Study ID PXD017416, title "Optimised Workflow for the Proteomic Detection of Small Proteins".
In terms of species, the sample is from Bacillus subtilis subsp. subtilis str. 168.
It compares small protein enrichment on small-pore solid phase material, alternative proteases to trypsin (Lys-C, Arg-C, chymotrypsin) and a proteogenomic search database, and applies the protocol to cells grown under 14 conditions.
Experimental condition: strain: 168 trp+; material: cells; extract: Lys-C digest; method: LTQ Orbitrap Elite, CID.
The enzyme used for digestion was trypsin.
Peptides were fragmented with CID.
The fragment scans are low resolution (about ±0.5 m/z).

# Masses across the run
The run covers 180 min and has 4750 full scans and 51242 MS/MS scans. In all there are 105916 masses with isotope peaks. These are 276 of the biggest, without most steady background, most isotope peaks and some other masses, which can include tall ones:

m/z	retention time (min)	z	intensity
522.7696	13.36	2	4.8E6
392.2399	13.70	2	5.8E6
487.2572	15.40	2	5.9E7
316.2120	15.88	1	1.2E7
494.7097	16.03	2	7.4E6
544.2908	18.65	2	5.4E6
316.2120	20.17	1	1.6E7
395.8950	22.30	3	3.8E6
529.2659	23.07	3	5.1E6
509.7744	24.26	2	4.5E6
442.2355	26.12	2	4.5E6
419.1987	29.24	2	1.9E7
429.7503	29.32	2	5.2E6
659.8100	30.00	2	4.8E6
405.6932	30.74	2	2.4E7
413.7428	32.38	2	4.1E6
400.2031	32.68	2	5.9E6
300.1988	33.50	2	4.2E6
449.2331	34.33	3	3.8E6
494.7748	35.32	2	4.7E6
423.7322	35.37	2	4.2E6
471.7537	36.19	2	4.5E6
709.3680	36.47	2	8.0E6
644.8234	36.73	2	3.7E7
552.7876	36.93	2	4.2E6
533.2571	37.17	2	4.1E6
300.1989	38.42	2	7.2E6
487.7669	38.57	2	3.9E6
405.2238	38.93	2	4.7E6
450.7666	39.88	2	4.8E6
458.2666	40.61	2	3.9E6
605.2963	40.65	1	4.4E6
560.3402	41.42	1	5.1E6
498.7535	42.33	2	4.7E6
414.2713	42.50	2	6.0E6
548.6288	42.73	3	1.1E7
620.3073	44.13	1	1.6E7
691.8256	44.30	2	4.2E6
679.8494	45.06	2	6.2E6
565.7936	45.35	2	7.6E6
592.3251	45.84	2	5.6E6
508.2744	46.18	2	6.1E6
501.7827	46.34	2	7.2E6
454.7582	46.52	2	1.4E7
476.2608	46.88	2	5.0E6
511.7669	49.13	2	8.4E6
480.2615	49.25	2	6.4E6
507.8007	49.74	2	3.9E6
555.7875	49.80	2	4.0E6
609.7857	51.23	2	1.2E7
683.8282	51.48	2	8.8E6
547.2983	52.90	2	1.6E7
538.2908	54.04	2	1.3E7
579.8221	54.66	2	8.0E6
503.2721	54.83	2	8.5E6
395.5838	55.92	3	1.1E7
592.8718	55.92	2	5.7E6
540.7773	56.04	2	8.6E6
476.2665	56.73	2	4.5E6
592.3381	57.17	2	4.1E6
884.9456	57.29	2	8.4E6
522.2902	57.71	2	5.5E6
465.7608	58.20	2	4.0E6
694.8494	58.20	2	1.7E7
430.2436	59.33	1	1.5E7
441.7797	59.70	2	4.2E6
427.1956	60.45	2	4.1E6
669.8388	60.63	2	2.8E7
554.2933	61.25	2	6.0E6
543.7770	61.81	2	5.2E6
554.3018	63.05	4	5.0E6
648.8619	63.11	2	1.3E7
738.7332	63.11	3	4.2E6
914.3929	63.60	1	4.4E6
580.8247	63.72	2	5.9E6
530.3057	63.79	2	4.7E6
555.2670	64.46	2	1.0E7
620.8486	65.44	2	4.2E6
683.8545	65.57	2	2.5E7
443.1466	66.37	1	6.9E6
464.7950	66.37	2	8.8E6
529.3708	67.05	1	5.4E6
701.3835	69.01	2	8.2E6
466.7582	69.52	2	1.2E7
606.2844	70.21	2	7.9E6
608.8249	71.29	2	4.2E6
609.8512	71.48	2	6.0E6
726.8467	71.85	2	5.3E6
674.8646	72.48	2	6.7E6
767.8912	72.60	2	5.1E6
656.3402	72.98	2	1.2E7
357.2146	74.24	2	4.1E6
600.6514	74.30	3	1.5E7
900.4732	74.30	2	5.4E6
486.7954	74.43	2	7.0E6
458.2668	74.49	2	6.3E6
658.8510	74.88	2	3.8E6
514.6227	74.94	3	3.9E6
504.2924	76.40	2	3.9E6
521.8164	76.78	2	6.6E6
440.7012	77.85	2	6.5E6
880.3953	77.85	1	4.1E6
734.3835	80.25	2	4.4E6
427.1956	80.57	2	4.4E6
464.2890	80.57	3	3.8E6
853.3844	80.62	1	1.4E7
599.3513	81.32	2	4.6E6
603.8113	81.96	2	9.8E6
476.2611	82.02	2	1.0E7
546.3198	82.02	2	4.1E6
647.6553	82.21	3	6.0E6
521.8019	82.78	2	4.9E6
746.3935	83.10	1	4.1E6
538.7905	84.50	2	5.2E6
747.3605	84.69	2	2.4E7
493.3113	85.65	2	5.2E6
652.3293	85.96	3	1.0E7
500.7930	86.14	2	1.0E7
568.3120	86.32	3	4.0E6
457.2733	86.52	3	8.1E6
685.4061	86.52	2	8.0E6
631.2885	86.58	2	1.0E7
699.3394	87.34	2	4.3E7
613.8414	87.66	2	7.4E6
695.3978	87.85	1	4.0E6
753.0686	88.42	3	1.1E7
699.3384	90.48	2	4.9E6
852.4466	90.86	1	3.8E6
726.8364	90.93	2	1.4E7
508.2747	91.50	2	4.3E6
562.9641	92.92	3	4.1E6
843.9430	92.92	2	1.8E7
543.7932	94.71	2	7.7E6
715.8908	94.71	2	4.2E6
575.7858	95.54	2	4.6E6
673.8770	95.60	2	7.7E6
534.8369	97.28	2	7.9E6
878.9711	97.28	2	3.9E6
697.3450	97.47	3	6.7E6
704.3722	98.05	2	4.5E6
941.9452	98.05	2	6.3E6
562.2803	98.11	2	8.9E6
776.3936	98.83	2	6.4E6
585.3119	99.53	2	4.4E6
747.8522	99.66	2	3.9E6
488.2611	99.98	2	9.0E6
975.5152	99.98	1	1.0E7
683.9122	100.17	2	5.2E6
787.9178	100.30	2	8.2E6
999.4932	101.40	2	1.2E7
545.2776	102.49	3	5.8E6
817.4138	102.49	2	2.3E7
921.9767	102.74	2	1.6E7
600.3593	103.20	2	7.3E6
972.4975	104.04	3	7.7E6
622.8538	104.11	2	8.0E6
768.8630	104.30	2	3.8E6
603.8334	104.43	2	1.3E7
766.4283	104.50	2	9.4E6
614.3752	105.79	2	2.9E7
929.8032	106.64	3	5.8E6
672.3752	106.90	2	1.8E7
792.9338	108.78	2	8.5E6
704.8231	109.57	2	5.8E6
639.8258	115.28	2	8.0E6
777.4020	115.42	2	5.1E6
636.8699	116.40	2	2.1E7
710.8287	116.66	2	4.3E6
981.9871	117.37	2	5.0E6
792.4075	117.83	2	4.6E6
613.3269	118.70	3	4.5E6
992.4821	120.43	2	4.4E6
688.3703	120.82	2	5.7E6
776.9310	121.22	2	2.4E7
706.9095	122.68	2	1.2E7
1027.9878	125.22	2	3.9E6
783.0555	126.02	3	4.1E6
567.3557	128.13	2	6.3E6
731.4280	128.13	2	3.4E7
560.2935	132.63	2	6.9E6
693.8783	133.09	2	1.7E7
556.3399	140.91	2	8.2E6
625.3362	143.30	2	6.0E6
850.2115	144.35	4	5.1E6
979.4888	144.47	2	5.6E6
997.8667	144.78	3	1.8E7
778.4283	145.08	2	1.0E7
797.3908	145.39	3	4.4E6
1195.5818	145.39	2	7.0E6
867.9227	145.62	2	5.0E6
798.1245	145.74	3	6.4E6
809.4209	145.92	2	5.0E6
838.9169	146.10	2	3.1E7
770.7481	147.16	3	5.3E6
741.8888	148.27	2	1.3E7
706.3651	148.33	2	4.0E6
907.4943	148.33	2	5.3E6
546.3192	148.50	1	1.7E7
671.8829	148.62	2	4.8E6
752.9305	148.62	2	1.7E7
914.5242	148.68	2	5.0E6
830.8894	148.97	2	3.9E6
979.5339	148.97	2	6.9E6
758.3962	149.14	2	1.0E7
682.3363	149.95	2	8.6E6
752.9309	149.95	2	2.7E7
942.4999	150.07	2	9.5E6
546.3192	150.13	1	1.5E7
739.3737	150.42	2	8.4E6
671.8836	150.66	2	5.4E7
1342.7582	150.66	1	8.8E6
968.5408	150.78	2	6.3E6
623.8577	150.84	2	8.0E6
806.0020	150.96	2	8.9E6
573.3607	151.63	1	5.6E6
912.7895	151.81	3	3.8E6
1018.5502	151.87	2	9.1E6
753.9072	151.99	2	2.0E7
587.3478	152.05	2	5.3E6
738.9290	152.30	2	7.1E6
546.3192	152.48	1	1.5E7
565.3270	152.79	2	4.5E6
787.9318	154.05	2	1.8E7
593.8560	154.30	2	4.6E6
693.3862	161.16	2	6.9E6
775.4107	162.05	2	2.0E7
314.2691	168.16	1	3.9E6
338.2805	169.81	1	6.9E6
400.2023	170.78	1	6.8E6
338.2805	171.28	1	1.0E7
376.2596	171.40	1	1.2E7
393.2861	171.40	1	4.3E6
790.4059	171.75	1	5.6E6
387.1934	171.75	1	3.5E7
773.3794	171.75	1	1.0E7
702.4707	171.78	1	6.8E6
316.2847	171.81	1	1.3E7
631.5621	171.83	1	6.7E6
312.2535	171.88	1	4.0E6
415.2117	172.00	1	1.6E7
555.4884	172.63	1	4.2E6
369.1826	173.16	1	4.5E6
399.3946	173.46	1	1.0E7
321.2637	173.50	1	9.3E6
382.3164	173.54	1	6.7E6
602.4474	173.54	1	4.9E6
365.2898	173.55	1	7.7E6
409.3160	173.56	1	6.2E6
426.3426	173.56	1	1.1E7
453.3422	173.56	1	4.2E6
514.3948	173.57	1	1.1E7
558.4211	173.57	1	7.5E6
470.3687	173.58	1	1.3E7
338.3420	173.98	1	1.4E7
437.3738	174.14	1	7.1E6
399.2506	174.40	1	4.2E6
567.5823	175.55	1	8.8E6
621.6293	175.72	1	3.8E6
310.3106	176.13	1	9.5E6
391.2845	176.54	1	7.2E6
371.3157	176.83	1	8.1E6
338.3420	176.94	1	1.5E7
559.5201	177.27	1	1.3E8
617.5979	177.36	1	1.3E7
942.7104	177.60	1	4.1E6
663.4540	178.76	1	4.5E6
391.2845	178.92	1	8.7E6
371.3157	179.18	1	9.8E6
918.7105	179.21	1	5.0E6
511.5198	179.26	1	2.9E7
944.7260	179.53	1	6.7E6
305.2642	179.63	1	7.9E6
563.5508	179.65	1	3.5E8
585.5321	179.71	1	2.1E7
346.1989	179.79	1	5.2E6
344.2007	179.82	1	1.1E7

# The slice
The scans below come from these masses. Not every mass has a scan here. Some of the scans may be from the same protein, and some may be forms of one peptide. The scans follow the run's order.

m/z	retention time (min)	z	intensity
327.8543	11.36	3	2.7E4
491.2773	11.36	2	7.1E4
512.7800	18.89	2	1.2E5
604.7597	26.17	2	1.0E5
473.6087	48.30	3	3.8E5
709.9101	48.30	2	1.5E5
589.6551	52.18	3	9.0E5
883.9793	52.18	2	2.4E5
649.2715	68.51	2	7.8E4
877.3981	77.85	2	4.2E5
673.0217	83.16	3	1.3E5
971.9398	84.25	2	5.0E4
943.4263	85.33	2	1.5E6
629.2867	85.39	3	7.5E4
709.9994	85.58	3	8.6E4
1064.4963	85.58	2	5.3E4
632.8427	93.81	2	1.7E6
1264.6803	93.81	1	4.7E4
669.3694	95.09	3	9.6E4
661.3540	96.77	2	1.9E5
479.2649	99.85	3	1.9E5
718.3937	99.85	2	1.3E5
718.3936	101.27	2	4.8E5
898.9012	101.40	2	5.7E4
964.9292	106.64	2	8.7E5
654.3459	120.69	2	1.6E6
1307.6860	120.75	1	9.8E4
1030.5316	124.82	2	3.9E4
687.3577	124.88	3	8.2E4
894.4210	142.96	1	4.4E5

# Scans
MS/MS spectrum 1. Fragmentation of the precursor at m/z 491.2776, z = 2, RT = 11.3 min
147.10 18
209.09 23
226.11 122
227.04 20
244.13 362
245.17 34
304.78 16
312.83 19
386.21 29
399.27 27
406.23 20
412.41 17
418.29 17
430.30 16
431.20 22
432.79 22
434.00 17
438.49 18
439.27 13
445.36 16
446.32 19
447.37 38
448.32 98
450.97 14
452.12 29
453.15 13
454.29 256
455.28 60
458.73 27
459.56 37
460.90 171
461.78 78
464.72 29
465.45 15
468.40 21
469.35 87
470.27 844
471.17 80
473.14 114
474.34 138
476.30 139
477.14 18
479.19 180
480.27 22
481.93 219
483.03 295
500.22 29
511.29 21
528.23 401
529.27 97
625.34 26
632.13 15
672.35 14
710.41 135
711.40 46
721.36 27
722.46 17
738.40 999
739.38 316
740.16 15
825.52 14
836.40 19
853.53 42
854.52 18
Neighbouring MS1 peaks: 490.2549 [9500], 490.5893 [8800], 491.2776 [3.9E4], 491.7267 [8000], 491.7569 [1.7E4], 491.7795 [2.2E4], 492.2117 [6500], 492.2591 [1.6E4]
Peak identities:
| m/z | ion |
|---|---|
| 244.13 | y2 +PK |
| 454.29 | y4 +PL |
| 399.27 | b3 +RNQ |
| 528.23 | b4 +E |
| 625.34 | b5 +P |
| 738.40 | b6 +L |
| 226.11 | y2-H2O |
| 511.29 | b4-NH3 |
| 721.36 | b6-NH3 |
| 500.22 | a4 |
| 710.41 | a6 |
| 483.03 | precursor-NH3++ |
| 455.28 | y4 13C |
| 529.27 | b4 13C |
| 722.46 | b6-NH3 13C |
| 739.38 | b6 13C |
Putative peptide: RNQEPLPK [very high, 99%]

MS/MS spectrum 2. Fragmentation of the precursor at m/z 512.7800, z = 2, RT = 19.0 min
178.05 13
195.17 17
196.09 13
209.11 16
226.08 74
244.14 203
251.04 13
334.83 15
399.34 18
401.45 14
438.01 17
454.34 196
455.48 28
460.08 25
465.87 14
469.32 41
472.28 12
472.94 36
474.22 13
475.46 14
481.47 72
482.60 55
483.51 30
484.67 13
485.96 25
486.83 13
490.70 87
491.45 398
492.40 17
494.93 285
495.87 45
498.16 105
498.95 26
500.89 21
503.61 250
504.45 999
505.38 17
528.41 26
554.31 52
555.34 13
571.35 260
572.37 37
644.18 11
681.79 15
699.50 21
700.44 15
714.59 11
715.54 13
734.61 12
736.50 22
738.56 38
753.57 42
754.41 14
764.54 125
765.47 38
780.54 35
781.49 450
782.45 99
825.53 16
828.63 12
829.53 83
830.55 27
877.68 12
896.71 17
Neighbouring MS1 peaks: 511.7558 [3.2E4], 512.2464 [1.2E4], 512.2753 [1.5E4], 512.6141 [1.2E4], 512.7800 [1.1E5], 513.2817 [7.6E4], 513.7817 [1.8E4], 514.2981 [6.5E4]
Peak identities:
| m/z | ion |
|---|---|
| 244.14 | y2 +PK |
| 454.34 | y4 +PL |
| 571.35 | b4 |
| 781.49 | b6 +PL |
| 226.08 | y2-H2O |
| 554.31 | b4-NH3 |
| 764.54 | b6-NH3 |
| 503.61 | precursor-H2O++ |
| 455.48 | y4 13C |
| 555.34 | b4-NH3 13C |
| 572.37 | b4 13C |
| 765.47 | b6-NH3 13C |
| 782.45 | b6 13C |
Putative peptide: [+43.0058]-RNQEPLPK [very low, 30%]; anything else [moderate, 70%]

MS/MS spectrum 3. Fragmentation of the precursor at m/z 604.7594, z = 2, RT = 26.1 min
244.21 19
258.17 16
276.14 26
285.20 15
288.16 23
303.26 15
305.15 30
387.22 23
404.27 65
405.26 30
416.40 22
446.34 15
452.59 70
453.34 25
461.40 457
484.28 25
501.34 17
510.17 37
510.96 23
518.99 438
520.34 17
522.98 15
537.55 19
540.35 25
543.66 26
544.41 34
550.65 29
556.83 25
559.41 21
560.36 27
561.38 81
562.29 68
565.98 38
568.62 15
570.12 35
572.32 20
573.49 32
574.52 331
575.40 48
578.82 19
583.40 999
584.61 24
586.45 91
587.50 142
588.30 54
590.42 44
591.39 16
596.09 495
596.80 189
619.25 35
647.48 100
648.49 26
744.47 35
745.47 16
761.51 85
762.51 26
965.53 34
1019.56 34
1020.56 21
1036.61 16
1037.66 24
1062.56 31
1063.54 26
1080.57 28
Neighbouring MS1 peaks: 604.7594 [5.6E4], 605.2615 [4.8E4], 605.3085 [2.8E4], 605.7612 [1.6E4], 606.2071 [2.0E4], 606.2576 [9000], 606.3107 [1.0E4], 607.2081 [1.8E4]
Peak identities:
| m/z | ion |
|---|---|
| 303.26 | y2 +RK |
| 404.27 | y3 +T |
| 590.42 | y4 +W |
| 647.48 | y5 +G |
| 761.51 | y6 +N |
| 461.40 | y7++ +C[+57.0215] |
| 518.99 | y8++ +D |
| 288.16 | b2 +[+43.0058]-ED |
| 619.25 | b5 +C[+57.0215]NG |
| 1062.56 | b8 +WTR |
| 387.22 | y3-NH3 |
| 572.32 | y4-H2O |
| 573.49 | y4-NH3 |
| 744.47 | y6-NH3 |
| 1019.56 | y8-NH3 |
| 596.09 | precursor-H2O++ |
| 591.39 | y4 13C |
| 648.49 | y5 13C |
| 745.47 | y6-NH3 13C |
| 762.51 | y6 13C |
| 1020.56 | y8-NH3 13C |
| 1063.54 | b8 13C |
Putative peptide: [+43.0058]-EDC[+57.0215]NGWTRK [high, 90%]

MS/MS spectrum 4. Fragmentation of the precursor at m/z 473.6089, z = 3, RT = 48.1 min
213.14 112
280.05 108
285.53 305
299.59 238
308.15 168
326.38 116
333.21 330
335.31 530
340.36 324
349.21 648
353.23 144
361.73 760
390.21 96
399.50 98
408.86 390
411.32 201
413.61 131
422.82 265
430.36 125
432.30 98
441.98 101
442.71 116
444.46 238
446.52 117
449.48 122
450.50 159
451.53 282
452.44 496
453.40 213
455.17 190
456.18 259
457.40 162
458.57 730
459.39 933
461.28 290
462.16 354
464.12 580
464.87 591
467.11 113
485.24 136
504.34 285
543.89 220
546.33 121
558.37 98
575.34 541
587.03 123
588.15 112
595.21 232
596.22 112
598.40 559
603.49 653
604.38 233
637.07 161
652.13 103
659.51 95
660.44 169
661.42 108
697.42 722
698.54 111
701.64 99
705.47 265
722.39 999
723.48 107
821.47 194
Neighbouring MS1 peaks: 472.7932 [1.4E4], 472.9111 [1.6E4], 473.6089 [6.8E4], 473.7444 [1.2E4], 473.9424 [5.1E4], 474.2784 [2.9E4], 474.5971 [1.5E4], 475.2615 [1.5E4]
Peak identities:
| m/z | ion |
|---|---|
| 333.21 | y3 +GEK |
| 504.34 | y4 +K[+43.0058] |
| 575.34 | y5 +A |
| 722.39 | y6 +F |
| 361.73 | y6++ |
| 821.47 | y7 +V |
| 411.32 | y7++ |
| 659.51 | y11++ |
| 485.24 | b4 |
| 598.40 | b5 +L |
| 697.42 | b6 +V |
| 349.21 | b6++ |
| 422.82 | b7++ +F |
| 458.57 | b8++ +A |
| 543.89 | b9++ +K[+43.0058] |
| 637.07 | b11++ +GE |
| 213.14 | b2-NH3 |
| 340.36 | b6-H2O++ |
| 698.54 | b6 13C |
| 723.48 | y6 13C |
Putative peptide: TQRVLVFAK[+43.0058]GEK [high, 85%]; anything else [very low, 15%]

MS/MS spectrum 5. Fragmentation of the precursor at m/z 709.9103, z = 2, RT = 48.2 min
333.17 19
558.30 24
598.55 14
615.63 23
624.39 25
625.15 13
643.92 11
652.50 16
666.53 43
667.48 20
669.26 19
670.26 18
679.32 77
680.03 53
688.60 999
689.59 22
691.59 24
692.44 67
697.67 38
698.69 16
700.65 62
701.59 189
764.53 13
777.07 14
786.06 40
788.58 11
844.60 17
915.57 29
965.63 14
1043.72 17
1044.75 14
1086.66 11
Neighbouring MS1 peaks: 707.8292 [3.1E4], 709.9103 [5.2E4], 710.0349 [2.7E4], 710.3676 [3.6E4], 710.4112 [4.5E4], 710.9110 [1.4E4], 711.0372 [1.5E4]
Peak identities:
| m/z | ion |
|---|---|
| 697.67 | b6 |
| 844.60 | b7 +F |
| 915.57 | b8 +A |
| 558.30 | y5-NH3 |
| 679.32 | b6-H2O |
| 698.69 | b6 13C |
Putative peptide: TQRVLVFAK[+43.0058]GEK [very low, 35%]; anything else [moderate, 65%]

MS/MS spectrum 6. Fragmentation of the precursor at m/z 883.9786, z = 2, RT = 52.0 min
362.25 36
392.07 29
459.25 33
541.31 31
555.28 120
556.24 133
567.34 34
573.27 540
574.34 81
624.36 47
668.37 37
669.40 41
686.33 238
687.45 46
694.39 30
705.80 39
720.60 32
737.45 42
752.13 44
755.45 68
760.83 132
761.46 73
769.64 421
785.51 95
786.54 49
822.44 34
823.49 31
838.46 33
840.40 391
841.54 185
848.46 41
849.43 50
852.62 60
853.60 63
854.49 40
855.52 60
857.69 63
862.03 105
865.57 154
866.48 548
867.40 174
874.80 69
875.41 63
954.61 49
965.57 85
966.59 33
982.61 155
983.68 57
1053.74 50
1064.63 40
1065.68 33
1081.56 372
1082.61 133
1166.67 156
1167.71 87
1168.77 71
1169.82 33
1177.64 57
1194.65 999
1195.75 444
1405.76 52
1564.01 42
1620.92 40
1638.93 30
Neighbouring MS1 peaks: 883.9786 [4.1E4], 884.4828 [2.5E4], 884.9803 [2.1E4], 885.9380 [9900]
Peak identities:
| m/z | ion |
|---|---|
| 362.25 | y4 |
| 573.27 | y6 +PN |
| 686.33 | y7 +L |
| 785.51 | y8 +V |
| 769.64 | y15++ |
| 755.45 | b6 |
| 982.61 | b9 +GAV |
| 1081.56 | b10 +V |
| 1194.65 | b11 +L |
| 1405.76 | b13 +PN |
| 1564.01 | b15 +GT |
| 1620.92 | b16 +G |
| 459.25 | y5-NH3 |
| 555.28 | y6-H2O |
| 556.24 | y6-NH3 |
| 668.37 | y7-H2O |
| 669.40 | y7-NH3 |
| 737.45 | b6-H2O |
| 865.57 | b8-H2O |
| 965.57 | b9-NH3 |
| 1064.63 | b10-NH3 |
| 1177.64 | b11-NH3 |
| 855.52 | a8 |
| 1166.67 | a11 |
| 866.48 | b8-NH3 or y9-H2O |
| 574.34 | y6 13C |
| 687.45 | y7 13C |
| 786.54 | y8 13C |
| 966.59 | b9-NH3 13C |
| 983.68 | b9 13C |
| 1065.68 | b10-NH3 13C |
| 1082.61 | b10 13C |
| 1195.75 | b11 13C |
Putative peptide: NDQQIRGAVVLPNGTGK [very high, 99%]

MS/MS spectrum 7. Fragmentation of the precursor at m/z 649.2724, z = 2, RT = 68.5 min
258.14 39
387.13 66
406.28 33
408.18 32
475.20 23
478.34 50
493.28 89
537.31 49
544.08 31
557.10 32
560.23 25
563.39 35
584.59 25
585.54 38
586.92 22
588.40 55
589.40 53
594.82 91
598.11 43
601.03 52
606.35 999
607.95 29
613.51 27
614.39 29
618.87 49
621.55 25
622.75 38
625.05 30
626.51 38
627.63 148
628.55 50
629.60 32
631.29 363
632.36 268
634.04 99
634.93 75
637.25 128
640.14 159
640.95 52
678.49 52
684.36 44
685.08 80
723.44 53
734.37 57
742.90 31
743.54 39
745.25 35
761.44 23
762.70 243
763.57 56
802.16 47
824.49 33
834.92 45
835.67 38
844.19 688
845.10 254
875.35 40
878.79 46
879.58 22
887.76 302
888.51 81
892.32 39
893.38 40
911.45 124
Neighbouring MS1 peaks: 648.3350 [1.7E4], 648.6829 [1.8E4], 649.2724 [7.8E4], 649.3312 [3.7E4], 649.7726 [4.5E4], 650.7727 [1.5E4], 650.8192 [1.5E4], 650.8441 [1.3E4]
Peak identities:
| m/z | ion |
|---|---|
| 408.18 | y3 +C[+57.0215]TK |
| 537.31 | y4 +E |
| 723.44 | y5 +W |
| 824.49 | y6 +T |
| 911.45 | y7 +S |
| 387.13 | b3 +[+43.0058]-EDV |
| 761.44 | b6 +STW |
| 893.38 | y7-H2O |
| 640.14 | precursor-H2O++ |
Putative peptide: [+43.0058]-EDVSTWEC[+57.0215]TK [very low, 35%]; anything else [moderate, 65%]

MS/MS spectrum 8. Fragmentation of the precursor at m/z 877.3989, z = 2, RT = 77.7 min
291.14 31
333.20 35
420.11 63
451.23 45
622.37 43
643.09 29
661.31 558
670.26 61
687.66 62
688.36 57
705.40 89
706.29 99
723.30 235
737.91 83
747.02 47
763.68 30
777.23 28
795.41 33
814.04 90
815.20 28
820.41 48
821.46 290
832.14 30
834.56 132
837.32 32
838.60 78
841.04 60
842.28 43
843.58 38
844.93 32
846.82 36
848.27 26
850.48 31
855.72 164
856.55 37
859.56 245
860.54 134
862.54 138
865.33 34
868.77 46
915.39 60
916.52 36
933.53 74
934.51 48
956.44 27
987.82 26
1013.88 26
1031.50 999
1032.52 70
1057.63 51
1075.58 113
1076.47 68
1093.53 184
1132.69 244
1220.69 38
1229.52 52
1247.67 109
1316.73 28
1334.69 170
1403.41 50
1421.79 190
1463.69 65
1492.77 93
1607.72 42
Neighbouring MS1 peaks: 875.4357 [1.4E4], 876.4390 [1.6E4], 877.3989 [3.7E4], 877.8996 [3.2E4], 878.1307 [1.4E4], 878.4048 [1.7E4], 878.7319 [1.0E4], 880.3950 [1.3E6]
Peak identities:
| m/z | ion |
|---|---|
| 291.14 | y3 +GSK |
| 451.23 | y4 +C[+57.0215] |
| 661.31 | y6 +PL |
| 821.46 | y7 +C[+57.0215] |
| 1031.50 | y9 +PL |
| 1132.69 | y10 +T |
| 1247.67 | y11 +D |
| 1334.69 | y12 +S |
| 1421.79 | y13 +S |
| 1492.77 | y14 +A |
| 747.02 | y14++ |
| 333.20 | b3 +NFA |
| 622.37 | b6 +SSD |
| 723.30 | b7 +T |
| 820.41 | b8 +P |
| 933.53 | b9 +L |
| 1093.53 | b10 +C[+57.0215] |
| 1463.69 | b13 +PLC[+57.0215] |
| 1607.72 | b15 +GS |
| 1316.73 | y12-H2O |
| 737.91 | y14-H2O++ |
| 705.40 | b7-H2O |
| 706.29 | b7-NH3 |
| 1075.58 | b10-H2O |
| 1032.52 | y9 13C |
Putative peptide: NFASSDTPLC[+57.0215]PLC[+57.0215]GSK [very high, 99%]

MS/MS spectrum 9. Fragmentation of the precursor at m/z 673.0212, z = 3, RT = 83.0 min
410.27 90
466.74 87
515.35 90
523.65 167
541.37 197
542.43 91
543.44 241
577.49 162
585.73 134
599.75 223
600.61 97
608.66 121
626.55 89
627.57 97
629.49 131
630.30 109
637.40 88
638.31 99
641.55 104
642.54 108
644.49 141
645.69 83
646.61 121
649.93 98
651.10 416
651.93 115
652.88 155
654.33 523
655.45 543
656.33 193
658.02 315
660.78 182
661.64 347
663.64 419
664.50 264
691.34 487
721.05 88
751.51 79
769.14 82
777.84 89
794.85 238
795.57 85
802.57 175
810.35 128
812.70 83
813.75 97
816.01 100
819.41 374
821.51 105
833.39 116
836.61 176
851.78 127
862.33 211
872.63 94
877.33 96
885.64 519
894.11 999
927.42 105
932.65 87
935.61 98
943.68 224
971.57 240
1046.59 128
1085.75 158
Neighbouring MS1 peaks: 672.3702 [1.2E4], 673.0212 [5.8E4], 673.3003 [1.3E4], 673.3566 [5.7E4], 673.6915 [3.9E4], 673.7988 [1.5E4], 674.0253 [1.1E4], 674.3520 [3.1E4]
Peak identities:
| m/z | ion |
|---|---|
| 691.34 | y6 |
| 819.41 | y7 +Q |
| 932.65 | y8 +L |
| 1046.59 | y9 +N |
| 751.51 | y13++ |
| 836.61 | y15++ +GI |
| 894.11 | y16++ +D |
| 943.68 | y17++ +V |
| 971.57 | b9 |
| 543.44 | b10++ +N |
| 663.64 | b12++ +LQ |
| 721.05 | b13++ +N |
| 777.84 | b14++ +N |
| 821.51 | b15++ +S |
| 885.64 | b16++ +Q |
| 654.33 | b6-H2O |
Putative peptide: MVDGIRSLVNLQNNSQTK [very high, 99%]

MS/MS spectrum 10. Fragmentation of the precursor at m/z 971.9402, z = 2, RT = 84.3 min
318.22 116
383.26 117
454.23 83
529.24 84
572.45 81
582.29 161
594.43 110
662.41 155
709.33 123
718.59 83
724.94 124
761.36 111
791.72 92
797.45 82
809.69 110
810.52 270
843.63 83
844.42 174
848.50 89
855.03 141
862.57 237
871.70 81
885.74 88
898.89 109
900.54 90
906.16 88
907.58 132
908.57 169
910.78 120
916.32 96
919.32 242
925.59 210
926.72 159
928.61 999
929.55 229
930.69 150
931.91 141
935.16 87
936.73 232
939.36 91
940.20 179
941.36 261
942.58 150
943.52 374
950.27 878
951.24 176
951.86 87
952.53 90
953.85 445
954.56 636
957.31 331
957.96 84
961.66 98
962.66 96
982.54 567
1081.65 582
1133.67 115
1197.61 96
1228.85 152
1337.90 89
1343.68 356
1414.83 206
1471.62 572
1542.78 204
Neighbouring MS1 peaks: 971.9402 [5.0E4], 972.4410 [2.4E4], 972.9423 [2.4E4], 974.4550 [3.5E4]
Peak identities: nothing assigned
Putative peptide: no reliable match

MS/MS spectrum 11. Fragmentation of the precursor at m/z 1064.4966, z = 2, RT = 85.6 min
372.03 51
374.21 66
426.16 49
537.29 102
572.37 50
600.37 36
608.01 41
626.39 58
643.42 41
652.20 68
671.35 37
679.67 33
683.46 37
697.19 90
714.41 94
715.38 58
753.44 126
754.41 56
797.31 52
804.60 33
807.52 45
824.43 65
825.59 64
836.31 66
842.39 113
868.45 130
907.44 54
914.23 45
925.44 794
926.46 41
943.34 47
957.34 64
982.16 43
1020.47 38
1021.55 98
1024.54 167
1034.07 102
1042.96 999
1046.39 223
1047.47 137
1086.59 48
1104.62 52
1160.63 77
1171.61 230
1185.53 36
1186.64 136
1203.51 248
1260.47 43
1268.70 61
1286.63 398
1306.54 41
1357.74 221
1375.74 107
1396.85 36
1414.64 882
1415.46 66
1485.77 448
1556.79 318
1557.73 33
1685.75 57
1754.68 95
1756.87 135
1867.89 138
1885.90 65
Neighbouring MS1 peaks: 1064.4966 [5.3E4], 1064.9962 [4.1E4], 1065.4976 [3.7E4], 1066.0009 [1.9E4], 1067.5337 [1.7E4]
Peak identities:
| m/z | ion |
|---|---|
| 374.21 | y3 +INK |
| 537.29 | y4 +Y |
| 868.45 | y7 +DTD |
| 925.44 | y8 +G |
| 1024.54 | y9 +V |
| 1171.61 | y10 +F |
| 1286.63 | y11 +D |
| 1357.74 | y12 +A |
| 1414.64 | y13 +G |
| 1485.77 | y14 +A |
| 1556.79 | y15 +A |
| 1685.75 | y16 +E |
| 1756.87 | y17 +A |
| 1885.90 | y18 +E |
| 572.37 | b5 |
| 643.42 | b6 +A |
| 714.41 | b7 +A |
| 842.39 | b9 +GA |
| 957.34 | b10 +D |
| 1104.62 | b11 +F |
| 1203.51 | b12 +V |
| 1375.74 | b14 +GD |
| 1754.68 | b17 +TDY |
| 1867.89 | b18 +I |
| 907.44 | y8-H2O |
| 1268.70 | y11-H2O |
| 426.16 | b4-NH3 |
| 626.39 | b6-NH3 |
| 824.43 | b9-H2O |
| 1086.59 | b11-H2O |
| 1185.53 | b12-H2O |
| 1186.64 | b12-NH3 |
| 753.44 | y6 or b8-H2O |
| 926.46 | y8 13C |
| 1415.46 | y13 13C |
| 1557.73 | y15 13C |
Putative peptide: AK[+43.0058]EAEAAGADFVGDTDYINK [high, 85%]; anything else [very low, 15%]

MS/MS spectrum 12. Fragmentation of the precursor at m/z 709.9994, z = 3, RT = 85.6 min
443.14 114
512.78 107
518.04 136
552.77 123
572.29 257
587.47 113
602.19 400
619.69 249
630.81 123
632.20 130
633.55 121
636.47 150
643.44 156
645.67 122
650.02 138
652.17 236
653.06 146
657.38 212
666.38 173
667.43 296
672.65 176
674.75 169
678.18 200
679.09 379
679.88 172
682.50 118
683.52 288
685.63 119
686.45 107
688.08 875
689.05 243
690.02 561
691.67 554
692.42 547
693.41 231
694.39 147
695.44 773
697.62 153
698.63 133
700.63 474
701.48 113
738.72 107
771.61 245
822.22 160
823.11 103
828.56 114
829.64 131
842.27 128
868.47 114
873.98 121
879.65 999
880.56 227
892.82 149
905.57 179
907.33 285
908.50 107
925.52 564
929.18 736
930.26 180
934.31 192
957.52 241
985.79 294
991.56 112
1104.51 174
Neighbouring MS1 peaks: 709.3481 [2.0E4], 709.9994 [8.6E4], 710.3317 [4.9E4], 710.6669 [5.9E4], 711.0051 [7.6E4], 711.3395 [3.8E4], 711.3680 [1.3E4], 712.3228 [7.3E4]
The same neutral mass as scan 11, at another charge and at about the same time. A modification may sit on another residue here, which would move the fragments between the two sites. Recurring here: scan 11's b5, b6, b10, b11, y7 and y8.
Peak identities:
| m/z | ion |
|---|---|
| 868.47 | y7 |
| 925.52 | y8 +G |
| 572.29 | b5 |
| 643.44 | b6 +A |
| 957.52 | b10 |
| 1104.51 | b11 +F |
| 552.77 | b11++ |
| 602.19 | b12++ +V |
| 630.81 | b13++ +G |
| 991.56 | b19++ |
Putative peptide: [+43.0058]-AKEAEAAGADFVGDTDYINK [moderate, 75%]; AK[+43.0058]EAEAAGADFVGDTDYINK [very low, 10%]; anything else [very low, 15%]

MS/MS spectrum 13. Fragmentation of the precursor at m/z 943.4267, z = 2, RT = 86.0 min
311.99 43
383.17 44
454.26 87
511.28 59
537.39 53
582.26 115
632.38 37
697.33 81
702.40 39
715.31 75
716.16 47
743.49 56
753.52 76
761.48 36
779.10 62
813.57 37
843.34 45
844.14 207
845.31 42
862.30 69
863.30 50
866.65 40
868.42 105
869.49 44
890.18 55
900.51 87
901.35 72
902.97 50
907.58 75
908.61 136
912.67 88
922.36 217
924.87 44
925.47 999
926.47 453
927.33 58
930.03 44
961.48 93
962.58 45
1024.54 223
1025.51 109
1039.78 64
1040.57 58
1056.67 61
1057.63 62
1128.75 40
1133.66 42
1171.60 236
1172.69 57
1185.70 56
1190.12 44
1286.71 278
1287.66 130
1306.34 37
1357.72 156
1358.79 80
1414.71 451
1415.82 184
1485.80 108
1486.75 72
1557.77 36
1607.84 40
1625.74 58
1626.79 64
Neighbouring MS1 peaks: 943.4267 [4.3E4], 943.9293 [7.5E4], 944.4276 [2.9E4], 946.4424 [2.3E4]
Compared with scan 11, this peptide measures about 242.14 Da lighter. The peaks in common include scan 11's y7, y8, y9, y10, y11, y12, y13 and y14. Moved by the same mass: that scan's b10 to 715.31 (b8 here), b11 to 862.30 (b9 here), b12 to 961.48 (b10 here), b14 to 1133.66 (b12 here), b18 to 1625.74 (b16 here).
Peak identities:
| m/z | ion |
|---|---|
| 537.39 | y4 |
| 753.52 | y6 +TD |
| 868.42 | y7 +D |
| 925.47 | y8 +G |
| 1024.54 | y9 +V |
| 1171.60 | y10 +F |
| 1286.71 | y11 +D |
| 1357.72 | y12 +A |
| 1414.71 | y13 +G |
| 1485.80 | y14 +A |
| 743.49 | y14++ |
| 779.10 | y15++ +A |
| 843.34 | y16++ +E |
| 715.31 | b8 |
| 862.30 | b9 +F |
| 961.48 | b10 +V |
| 1133.66 | b12 +GD |
| 1625.74 | b16 |
| 383.17 | b4-H2O |
| 454.26 | b5-H2O |
| 511.28 | b6-H2O |
| 582.26 | b7-H2O |
| 697.33 | b8-H2O |
| 1607.84 | b16-H2O |
| 869.49 | y7 13C |
| 926.47 | y8 13C |
| 962.58 | b10 13C |
| 1025.51 | y9 13C |
| 1172.69 | y10 13C |
| 1287.66 | y11 13C |
| 1358.79 | y12 13C |
| 1415.82 | y13 13C |
| 1486.75 | y14 13C |
| 1626.79 | b16 13C |
Putative peptide: EAEAAGADFVGDTDYINK [very high, 99%]

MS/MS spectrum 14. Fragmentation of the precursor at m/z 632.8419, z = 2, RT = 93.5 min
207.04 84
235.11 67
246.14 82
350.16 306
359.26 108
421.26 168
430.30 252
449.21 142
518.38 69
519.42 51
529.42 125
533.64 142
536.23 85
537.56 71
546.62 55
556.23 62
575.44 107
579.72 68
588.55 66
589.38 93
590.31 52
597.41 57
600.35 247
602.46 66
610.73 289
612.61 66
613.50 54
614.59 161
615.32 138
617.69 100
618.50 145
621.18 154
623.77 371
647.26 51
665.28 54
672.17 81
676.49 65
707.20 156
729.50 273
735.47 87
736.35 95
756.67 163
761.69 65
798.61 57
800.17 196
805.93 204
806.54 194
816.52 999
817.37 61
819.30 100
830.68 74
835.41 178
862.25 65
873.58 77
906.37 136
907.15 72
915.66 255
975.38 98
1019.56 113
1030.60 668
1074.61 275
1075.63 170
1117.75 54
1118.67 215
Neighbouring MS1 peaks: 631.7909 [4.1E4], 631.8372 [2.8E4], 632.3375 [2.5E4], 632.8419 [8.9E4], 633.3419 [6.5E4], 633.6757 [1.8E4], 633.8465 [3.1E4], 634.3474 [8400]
Peak identities:
| m/z | ion |
|---|---|
| 246.14 | y2 +VK |
| 359.26 | y3 +L |
| 430.30 | y4 +A |
| 529.42 | y5 +V |
| 600.35 | y6 +A |
| 729.50 | y7 +E |
| 816.52 | y8 +S |
| 915.66 | y9 +V |
| 1030.60 | y10 +D |
| 597.41 | y11++ +Y |
| 235.11 | b2 +AY |
| 350.16 | b3 +D |
| 449.21 | b4 +V |
| 536.23 | b5 +S |
| 665.28 | b6 +E |
| 736.35 | b7 +A |
| 835.41 | b8 +V |
| 906.37 | b9 +A |
| 1019.56 | b10 +L |
| 1118.67 | b11 +V |
| 798.61 | y8-H2O |
| 518.38 | b5-H2O |
| 647.26 | b6-H2O |
| 207.04 | a2 |
| 421.26 | a4 |
| 623.77 | precursor-H2O++ |
Putative peptide: AYDVSEAVALVK [very high, 99%]

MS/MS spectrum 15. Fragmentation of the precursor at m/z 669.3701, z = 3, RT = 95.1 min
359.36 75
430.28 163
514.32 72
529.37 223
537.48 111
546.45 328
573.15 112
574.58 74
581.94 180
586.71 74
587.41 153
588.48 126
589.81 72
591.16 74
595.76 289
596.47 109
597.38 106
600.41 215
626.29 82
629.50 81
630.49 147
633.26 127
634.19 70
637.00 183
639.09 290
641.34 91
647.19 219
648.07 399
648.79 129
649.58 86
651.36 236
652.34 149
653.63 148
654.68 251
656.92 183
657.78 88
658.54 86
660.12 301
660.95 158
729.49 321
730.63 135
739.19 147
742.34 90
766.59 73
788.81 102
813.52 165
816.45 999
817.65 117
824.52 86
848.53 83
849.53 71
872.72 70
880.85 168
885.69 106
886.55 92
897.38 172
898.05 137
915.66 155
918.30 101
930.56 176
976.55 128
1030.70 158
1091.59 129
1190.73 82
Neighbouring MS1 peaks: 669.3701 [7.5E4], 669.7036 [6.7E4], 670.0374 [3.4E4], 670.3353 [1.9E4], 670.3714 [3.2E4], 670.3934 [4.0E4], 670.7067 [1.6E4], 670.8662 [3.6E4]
Compared with scan 14, this peptide measures about 741.42 Da heavier. Recurring here: scan 14's y3, y4, y5, y6, y7, y8, y9 and y10. Shifted by that mass: that scan's b2 to 976.55 (b8 here), b3 to 1091.59 (b9 here), b4 to 1190.73 (b10 here).
Peak identities:
| m/z | ion |
|---|---|
| 359.36 | y3 +LVK |
| 430.28 | y4 +A |
| 529.37 | y5 +V |
| 600.41 | y6 +A |
| 729.49 | y7 +E |
| 816.45 | y8 +S |
| 915.66 | y9 +V |
| 1030.70 | y10 +D |
| 742.34 | b6 |
| 813.52 | b7 +A |
| 976.55 | b8 +Y |
| 1091.59 | b9 +D |
| 546.45 | b9++ |
| 1190.73 | b10 +V |
| 595.76 | b10++ |
| 824.52 | b15++ |
| 930.56 | b17++ +LV |
| 537.48 | b9-H2O++ |
| 586.71 | b10-H2O++ |
| 630.49 | b11-H2O++ |
| 730.63 | y7 13C |
Putative peptide: LVDRSK[+43.0058]AYDVSEAVALVK [low, 60%]; [+43.0058]-LVDRSKAYDVSEAVALVK [very low, 25%]

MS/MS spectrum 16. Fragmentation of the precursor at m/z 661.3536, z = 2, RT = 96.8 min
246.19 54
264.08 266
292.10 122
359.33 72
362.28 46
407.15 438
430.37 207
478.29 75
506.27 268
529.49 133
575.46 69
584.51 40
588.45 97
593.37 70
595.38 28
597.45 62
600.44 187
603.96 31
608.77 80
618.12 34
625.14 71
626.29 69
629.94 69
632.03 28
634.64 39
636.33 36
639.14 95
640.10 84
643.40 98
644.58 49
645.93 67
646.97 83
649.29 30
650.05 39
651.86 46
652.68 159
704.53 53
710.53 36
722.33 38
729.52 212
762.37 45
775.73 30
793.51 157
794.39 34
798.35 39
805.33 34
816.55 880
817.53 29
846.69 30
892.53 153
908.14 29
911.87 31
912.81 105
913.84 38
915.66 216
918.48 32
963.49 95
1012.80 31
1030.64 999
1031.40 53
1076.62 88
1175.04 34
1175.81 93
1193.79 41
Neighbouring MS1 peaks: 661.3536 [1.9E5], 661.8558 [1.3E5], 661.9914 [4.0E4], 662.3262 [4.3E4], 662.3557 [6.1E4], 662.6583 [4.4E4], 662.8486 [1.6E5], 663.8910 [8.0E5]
Compared with scan 14, the neutral mass is about 57.02 Da heavier. The peaks in common include scan 14's y4, y5, y6, y7, y8, y9, y10 and y11++. Moved by the same mass: scan 14's b2 to 292.10, b3 to 407.15, b4 to 506.27, b5 to 593.37, b6 to 722.33.
Peak identities:
| m/z | ion |
|---|---|
| 246.19 | y2 +VK |
| 359.33 | y3 +L |
| 430.37 | y4 +A |
| 529.49 | y5 +V |
| 600.44 | y6 +A |
| 729.52 | y7 +E |
| 816.55 | y8 +S |
| 915.66 | y9 +V |
| 1030.64 | y10 +D |
| 1193.79 | y11 +Y |
| 597.45 | y11++ |
| 292.10 | b2 +[+57.0215]-AY |
| 407.15 | b3 +D |
| 506.27 | b4 +V |
| 593.37 | b5 +S |
| 722.33 | b6 +E |
| 793.51 | b7 +A |
| 892.53 | b8 +V |
| 963.49 | b9 +A |
| 1076.62 | b10 +L |
| 588.45 | y11-H2O++ |
| 575.46 | b5-H2O |
| 264.08 | a2 |
| 478.29 | a4 |
| 652.68 | precursor-H2O++ |
| 794.39 | b7 13C |
| 817.53 | y8 13C |
Putative peptide: [+57.0215]-AYDVSEAVALVK [high, 85%]; anything else [very low, 15%]

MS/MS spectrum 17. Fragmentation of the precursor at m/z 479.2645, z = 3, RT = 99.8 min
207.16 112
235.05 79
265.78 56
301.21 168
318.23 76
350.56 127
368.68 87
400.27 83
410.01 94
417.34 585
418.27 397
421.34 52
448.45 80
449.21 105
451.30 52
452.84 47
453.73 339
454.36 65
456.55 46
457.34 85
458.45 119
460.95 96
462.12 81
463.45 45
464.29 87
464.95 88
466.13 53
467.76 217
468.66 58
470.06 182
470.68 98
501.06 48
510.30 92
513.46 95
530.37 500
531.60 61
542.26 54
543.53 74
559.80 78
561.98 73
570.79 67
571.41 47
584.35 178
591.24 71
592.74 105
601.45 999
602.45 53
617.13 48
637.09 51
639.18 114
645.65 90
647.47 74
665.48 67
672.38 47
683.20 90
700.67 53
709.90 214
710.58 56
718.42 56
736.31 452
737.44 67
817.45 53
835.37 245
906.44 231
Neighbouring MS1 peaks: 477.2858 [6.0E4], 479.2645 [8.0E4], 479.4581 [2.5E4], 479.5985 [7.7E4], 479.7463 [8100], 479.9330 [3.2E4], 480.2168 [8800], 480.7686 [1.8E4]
Compared with scan 14, this peptide measures about 171.10 Da heavier. Shared peaks include scan 14's b2, b4, b7, b8 and b9. Moved by the same mass, divided by the ion's charge: that scan's y2 to 417.34 (y3 here), y3 to 530.37 (y4 here), y4 to 601.45 (y5 here), y11++ to 683.20 (y12++ here).
Peak identities:
| m/z | ion |
|---|---|
| 318.23 | y2 +K[+43.0058]K |
| 417.34 | y3 +V |
| 530.37 | y4 +L |
| 265.78 | y4++ |
| 601.45 | y5 +A |
| 683.20 | y12++ |
| 235.05 | b2 +AY |
| 449.21 | b4 +DV |
| 736.31 | b7 +SEA |
| 368.68 | b7++ |
| 835.37 | b8 +V |
| 906.44 | b9 +A |
| 453.73 | b9++ |
| 510.30 | b10++ +L |
| 559.80 | b11++ +V |
| 645.65 | b12++ +K[+43.0058] |
| 400.27 | y3-NH3 |
| 584.35 | y5-NH3 |
| 207.16 | a2 |
| 602.45 | y5 13C |
| 737.44 | b7 13C |
Putative peptide: AYDVSEAVALVK[+43.0058]K [high, 90%]

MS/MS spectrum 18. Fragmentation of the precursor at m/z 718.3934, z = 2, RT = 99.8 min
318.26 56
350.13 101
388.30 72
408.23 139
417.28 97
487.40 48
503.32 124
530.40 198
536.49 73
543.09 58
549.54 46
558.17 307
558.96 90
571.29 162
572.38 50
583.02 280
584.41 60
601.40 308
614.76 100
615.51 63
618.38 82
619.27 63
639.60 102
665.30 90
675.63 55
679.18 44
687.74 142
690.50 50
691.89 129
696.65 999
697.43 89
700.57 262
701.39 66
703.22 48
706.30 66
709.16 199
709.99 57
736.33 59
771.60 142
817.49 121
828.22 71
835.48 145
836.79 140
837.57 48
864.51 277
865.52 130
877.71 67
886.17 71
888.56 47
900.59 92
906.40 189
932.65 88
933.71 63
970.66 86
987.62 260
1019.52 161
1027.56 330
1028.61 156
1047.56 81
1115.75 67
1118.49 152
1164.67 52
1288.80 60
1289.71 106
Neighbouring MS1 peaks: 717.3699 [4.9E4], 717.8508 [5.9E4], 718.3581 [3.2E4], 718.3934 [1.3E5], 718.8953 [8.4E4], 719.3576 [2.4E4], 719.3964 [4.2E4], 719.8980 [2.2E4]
Same neutral mass as scan 17, at another charge and at about the same time. The peaks in common include that scan's b7, b8, b9, y2, y3, y4 and y5.
Peak identities:
| m/z | ion |
|---|---|
| 318.26 | y2 +K[+43.0058]K |
| 417.28 | y3 +V |
| 530.40 | y4 +L |
| 601.40 | y5 +A |
| 700.57 | y6 +V |
| 771.60 | y7 +A |
| 900.59 | y8 +E |
| 987.62 | y9 +S |
| 350.13 | b3 +AYD |
| 665.30 | b6 +VSE |
| 736.33 | b7 +A |
| 835.48 | b8 +V |
| 906.40 | b9 +A |
| 1019.52 | b10 +L |
| 1118.49 | b11 +V |
| 1289.71 | b12 +K[+43.0058] |
| 584.41 | y5-NH3 |
| 970.66 | y9-NH3 |
| 817.49 | b8-H2O |
| 888.56 | b9-H2O |
| 701.39 | y6 13C |
Putative peptide: AYDVSEAVALVK[+43.0058]K [high, 90%]

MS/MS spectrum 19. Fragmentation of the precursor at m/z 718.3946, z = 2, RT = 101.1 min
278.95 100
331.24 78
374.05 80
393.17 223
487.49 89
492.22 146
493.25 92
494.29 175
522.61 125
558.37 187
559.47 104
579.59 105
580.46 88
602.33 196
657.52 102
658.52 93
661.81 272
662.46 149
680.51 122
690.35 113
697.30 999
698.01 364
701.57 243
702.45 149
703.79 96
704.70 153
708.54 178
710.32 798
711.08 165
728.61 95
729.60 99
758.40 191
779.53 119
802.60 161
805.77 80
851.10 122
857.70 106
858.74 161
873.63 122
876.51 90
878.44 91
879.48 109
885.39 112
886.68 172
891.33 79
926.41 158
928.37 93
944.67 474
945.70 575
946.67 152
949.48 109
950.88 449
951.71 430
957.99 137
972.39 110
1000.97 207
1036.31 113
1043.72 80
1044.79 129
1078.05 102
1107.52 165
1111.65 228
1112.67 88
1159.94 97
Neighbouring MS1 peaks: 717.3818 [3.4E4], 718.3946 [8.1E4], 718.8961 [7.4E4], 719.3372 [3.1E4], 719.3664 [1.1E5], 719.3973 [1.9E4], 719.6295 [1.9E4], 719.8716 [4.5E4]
Peak identities:
| m/z | ion |
|---|---|
| 374.05 | y3 +VKK |
| 487.49 | y4 +L |
| 558.37 | y5 +A |
| 657.52 | y6 +V |
| 728.61 | y7 +A |
| 857.70 | y8 +E |
| 944.67 | y9 +S |
| 1043.72 | y10 +V |
| 522.61 | y10++ |
| 393.17 | b3 +[+43.0058]-AYD |
| 492.22 | b4 +V |
| 779.53 | b7 +SEA |
| 878.44 | b8 +V |
| 949.48 | b9 +A |
| 690.35 | b6-H2O |
| 710.32 | precursor-NH3++ |
Putative peptide: [+43.0058]-AYDVSEAVALVKK [high, 85%]; anything else [very low, 15%]

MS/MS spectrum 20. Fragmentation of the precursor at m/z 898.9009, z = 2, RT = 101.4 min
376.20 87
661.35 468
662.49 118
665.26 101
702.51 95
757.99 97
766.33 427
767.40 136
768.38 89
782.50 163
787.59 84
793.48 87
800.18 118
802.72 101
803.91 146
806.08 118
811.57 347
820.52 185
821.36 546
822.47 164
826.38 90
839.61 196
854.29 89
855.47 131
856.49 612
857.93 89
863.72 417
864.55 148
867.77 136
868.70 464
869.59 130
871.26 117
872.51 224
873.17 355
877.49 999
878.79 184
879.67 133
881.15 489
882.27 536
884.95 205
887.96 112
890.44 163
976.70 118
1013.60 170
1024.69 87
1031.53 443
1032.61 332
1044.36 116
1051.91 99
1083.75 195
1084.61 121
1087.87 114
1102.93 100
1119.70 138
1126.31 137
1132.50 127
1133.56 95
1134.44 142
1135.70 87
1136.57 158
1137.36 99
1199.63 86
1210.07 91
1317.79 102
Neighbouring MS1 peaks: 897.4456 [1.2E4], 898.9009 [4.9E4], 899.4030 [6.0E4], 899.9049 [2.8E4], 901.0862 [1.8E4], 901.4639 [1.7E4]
Peak identities:
| m/z | ion |
|---|---|
| 661.35 | y6 |
| 821.36 | y7 +C[+57.0215] |
| 1031.53 | y9 +PL |
| 1132.50 | y10 +T |
| 820.52 | y15++ |
| 376.20 | b3 +[+43.0058]-NFA |
| 665.26 | b6 +SSD |
| 766.33 | b7 +T |
| 1136.57 | b10 +PLC[+57.0215] |
| 662.49 | y6 13C |
| 767.40 | b7 13C |
| 822.47 | y7 13C |
| 1032.61 | y9 13C |
| 1133.56 | y10 13C |
Putative peptide: [+43.0058]-NFASSDTPLC[+57.0215]PLC[+57.0215]GSK [low, 40%]; anything else [low, 60%]

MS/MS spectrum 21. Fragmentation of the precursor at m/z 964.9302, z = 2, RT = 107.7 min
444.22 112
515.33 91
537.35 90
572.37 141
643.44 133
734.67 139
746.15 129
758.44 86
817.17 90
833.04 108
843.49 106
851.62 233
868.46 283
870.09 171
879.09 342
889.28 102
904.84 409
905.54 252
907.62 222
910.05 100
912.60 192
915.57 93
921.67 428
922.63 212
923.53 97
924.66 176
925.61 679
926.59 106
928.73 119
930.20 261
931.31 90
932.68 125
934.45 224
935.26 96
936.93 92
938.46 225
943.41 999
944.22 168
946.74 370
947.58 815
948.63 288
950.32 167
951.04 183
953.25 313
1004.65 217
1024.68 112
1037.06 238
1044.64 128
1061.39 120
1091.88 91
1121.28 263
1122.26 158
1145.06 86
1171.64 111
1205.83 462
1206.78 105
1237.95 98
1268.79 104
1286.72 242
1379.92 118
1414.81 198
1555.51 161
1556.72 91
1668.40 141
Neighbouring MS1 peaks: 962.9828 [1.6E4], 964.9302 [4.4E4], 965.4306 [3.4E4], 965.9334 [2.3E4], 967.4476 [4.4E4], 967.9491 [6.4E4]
Compared with scan 13, the neutral mass is about 43.01 Da heavier. Shared peaks include that scan's y4, y7, y8, y9, y10, y11, y13 and y16++. Shifted by that mass: scan 13's b8 to 758.44, b9 to 905.54, b10 to 1004.65.
Peak identities:
| m/z | ion |
|---|---|
| 537.35 | y4 |
| 868.46 | y7 +DTD |
| 925.61 | y8 +G |
| 1024.68 | y9 +V |
| 1171.64 | y10 +F |
| 1286.72 | y11 +D |
| 1414.81 | y13 +GA |
| 843.49 | y16++ +EAA |
| 879.09 | y17++ +A |
| 444.22 | b4 |
| 515.33 | b5 +A |
| 572.37 | b6 +G |
| 643.44 | b7 +A |
| 758.44 | b8 +D |
| 905.54 | b9 +F |
| 1004.65 | b10 +V |
| 926.59 | y8 13C |
Putative peptide: [+43.0058]-EAEAAGADFVGDTDYINK [high, 90%]

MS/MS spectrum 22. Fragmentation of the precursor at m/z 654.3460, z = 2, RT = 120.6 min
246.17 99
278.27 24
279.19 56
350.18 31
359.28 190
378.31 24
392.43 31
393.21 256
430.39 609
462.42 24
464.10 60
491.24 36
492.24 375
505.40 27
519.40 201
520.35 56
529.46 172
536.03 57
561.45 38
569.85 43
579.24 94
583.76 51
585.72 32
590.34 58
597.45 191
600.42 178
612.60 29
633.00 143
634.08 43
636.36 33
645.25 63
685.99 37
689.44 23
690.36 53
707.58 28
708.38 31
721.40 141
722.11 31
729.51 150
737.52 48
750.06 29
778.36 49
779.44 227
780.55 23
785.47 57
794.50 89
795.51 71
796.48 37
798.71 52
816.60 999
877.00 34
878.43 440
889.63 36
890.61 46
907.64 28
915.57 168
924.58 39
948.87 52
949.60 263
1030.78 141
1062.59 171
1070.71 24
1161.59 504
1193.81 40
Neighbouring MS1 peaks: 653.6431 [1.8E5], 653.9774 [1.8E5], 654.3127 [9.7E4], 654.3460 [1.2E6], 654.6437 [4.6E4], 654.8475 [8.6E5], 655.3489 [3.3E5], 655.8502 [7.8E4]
Against scan 16, the neutral mass is about 14.02 Da lighter. The peaks in common include that scan's y5, y6, y7, y8, y9, y10, y11 and y11++. Moved by the same mass: scan 16's b2 to 278.27, b3 to 393.21, b4 to 492.24, b5 to 579.24, b6 to 708.38.
Peak identities:
| m/z | ion |
|---|---|
| 246.17 | y2 +VK |
| 359.28 | y3 +L |
| 430.39 | y4 +A |
| 529.46 | y5 +V |
| 600.42 | y6 +A |
| 729.51 | y7 +E |
| 816.60 | y8 +S |
| 915.57 | y9 +V |
| 1030.78 | y10 +D |
| 1193.81 | y11 +Y |
| 597.45 | y11++ |
| 278.27 | b2 +[+43.0058]-AY |
| 393.21 | b3 +D |
| 492.24 | b4 +V |
| 579.24 | b5 +S |
| 708.38 | b6 +E |
| 779.44 | b7 +A |
| 878.43 | b8 +V |
| 949.60 | b9 +A |
| 1062.59 | b10 +L |
| 1161.59 | b11 +V |
| 690.36 | b6-H2O |
| 780.55 | b7 13C |
Putative peptide: [+43.0058]-AYDVSEAVALVK [high, 90%]

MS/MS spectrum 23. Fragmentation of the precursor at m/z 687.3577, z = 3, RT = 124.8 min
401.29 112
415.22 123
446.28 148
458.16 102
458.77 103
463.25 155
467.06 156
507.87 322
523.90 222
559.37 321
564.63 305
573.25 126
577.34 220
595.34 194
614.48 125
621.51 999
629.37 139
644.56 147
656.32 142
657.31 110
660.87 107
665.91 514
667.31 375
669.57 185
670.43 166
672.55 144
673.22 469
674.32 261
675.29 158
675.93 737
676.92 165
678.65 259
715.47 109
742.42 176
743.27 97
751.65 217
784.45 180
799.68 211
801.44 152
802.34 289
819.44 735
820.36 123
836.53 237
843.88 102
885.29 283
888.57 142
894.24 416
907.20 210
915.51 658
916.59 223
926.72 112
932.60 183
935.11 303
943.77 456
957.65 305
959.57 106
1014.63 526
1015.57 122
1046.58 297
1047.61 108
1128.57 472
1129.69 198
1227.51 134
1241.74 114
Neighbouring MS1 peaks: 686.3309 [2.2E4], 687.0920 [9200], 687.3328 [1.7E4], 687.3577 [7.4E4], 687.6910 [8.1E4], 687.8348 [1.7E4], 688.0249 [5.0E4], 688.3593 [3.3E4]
Against scan 9, the neutral mass is about 43.01 Da heavier. Shared peaks include scan 9's y7, y8, y9, y13++, y15++, y16++ and y17++. Shifted by that mass, divided by the ion's charge: that scan's b9 to 1014.63, b16++ to 907.20.
Peak identities:
| m/z | ion |
|---|---|
| 463.25 | y4 |
| 577.34 | y5 +N |
| 819.44 | y7 +QN |
| 932.60 | y8 +L |
| 1046.58 | y9 +N |
| 523.90 | y9++ |
| 573.25 | y10++ +V |
| 673.22 | y12++ +SL |
| 751.65 | y13++ +R |
| 836.53 | y15++ +GI |
| 894.24 | y16++ +D |
| 943.77 | y17++ +V |
| 559.37 | b5 |
| 715.47 | b6 +R |
| 802.34 | b7 +S |
| 915.51 | b8 +L |
| 1014.63 | b9 +V |
| 507.87 | b9++ |
| 1128.57 | b10 +N |
| 1241.74 | b11 +L |
| 621.51 | b11++ |
| 907.20 | b16++ |
| 957.65 | b17++ +T |
| 801.44 | y7-H2O |
| 784.45 | b7-H2O |
| 446.28 | b4 or y4-NH3 |
| 564.63 | b10++ or y10-H2O++ |
| 742.42 | b13++ or y13-H2O++ |
| 820.36 | y7 13C |
| 916.59 | b8 13C |
| 1015.57 | b9 13C |
| 1047.61 | y9 13C |
| 1129.69 | b10 13C |
Putative peptide: [+43.0058]-MVDGIRSLVNLQNNSQTK [high, 90%]

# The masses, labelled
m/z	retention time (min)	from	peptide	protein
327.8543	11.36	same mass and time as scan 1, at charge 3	RNQEPLPK	ydjO
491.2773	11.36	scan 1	RNQEPLPK	ydjO
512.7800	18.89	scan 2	[+43.0058]-RNQEPLPK (only a guess)	ydjO, if the peptide is right
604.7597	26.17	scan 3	[+43.0058]-EDC[+57.0215]NGWTRK	ydjO
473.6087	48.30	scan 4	TQRVLVFAK[+43.0058]GEK	rplA
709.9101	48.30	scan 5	TQRVLVFAK[+43.0058]GEK (only a guess)	rplA, if the peptide is right
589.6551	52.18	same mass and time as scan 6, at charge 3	NDQQIRGAVVLPNGTGK	rplA
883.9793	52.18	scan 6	NDQQIRGAVVLPNGTGK	rplA
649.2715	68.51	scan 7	[+43.0058]-EDVSTWEC[+57.0215]TK (only a guess)	ydjO, if the peptide is right
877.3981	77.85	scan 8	NFASSDTPLC[+57.0215]PLC[+57.0215]GSK	ydjO
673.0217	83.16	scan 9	MVDGIRSLVNLQNNSQTK	ydjO
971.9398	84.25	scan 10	not assigned	-
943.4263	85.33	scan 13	EAEAAGADFVGDTDYINK	rplA
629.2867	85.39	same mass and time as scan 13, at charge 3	EAEAAGADFVGDTDYINK	rplA
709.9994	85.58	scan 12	[+43.0058]-AKEAEAAGADFVGDTDYINK (uncertain)	rplA, if the peptide is right
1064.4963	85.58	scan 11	AK[+43.0058]EAEAAGADFVGDTDYINK	rplA
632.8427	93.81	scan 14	AYDVSEAVALVK	rplA
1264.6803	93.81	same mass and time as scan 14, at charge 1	AYDVSEAVALVK	rplA
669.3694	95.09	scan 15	LVDRSK[+43.0058]AYDVSEAVALVK (site uncertain)	rplA
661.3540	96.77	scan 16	[+57.0215]-AYDVSEAVALVK	rplA
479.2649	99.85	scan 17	AYDVSEAVALVK[+43.0058]K	rplA
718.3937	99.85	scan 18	AYDVSEAVALVK[+43.0058]K	rplA
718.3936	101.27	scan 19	[+43.0058]-AYDVSEAVALVKK	rplA
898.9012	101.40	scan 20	[+43.0058]-NFASSDTPLC[+57.0215]PLC[+57.0215]GSK (only a guess)	ydjO, if the peptide is right
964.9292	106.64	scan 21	[+43.0058]-EAEAAGADFVGDTDYINK	rplA
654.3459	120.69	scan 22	[+43.0058]-AYDVSEAVALVK	rplA
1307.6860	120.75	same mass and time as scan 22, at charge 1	[+43.0058]-AYDVSEAVALVK	rplA
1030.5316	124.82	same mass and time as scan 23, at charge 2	[+43.0058]-MVDGIRSLVNLQNNSQTK	ydjO
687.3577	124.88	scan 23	[+43.0058]-MVDGIRSLVNLQNNSQTK	ydjO
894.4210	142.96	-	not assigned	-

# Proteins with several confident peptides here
- Scans 1, 3, 8, 9 and 23: 4 peptides of Uncharacterized protein YdjO (ydjO, O34759). These scans cover residues 7-14 and 25-67 of its 69 residues. Scans 2, 7 and 20 may belong here too.
- Scans 4, 6, 11, 13, 14, 15, 16, 17, 18, 19, 21 and 22: 7 peptides of Large ribosomal subunit protein uL1 (rplA, Q06797). These scans cover residues 14-32 and 55-103 of its 232 residues. Scans 5 and 12 may belong here too.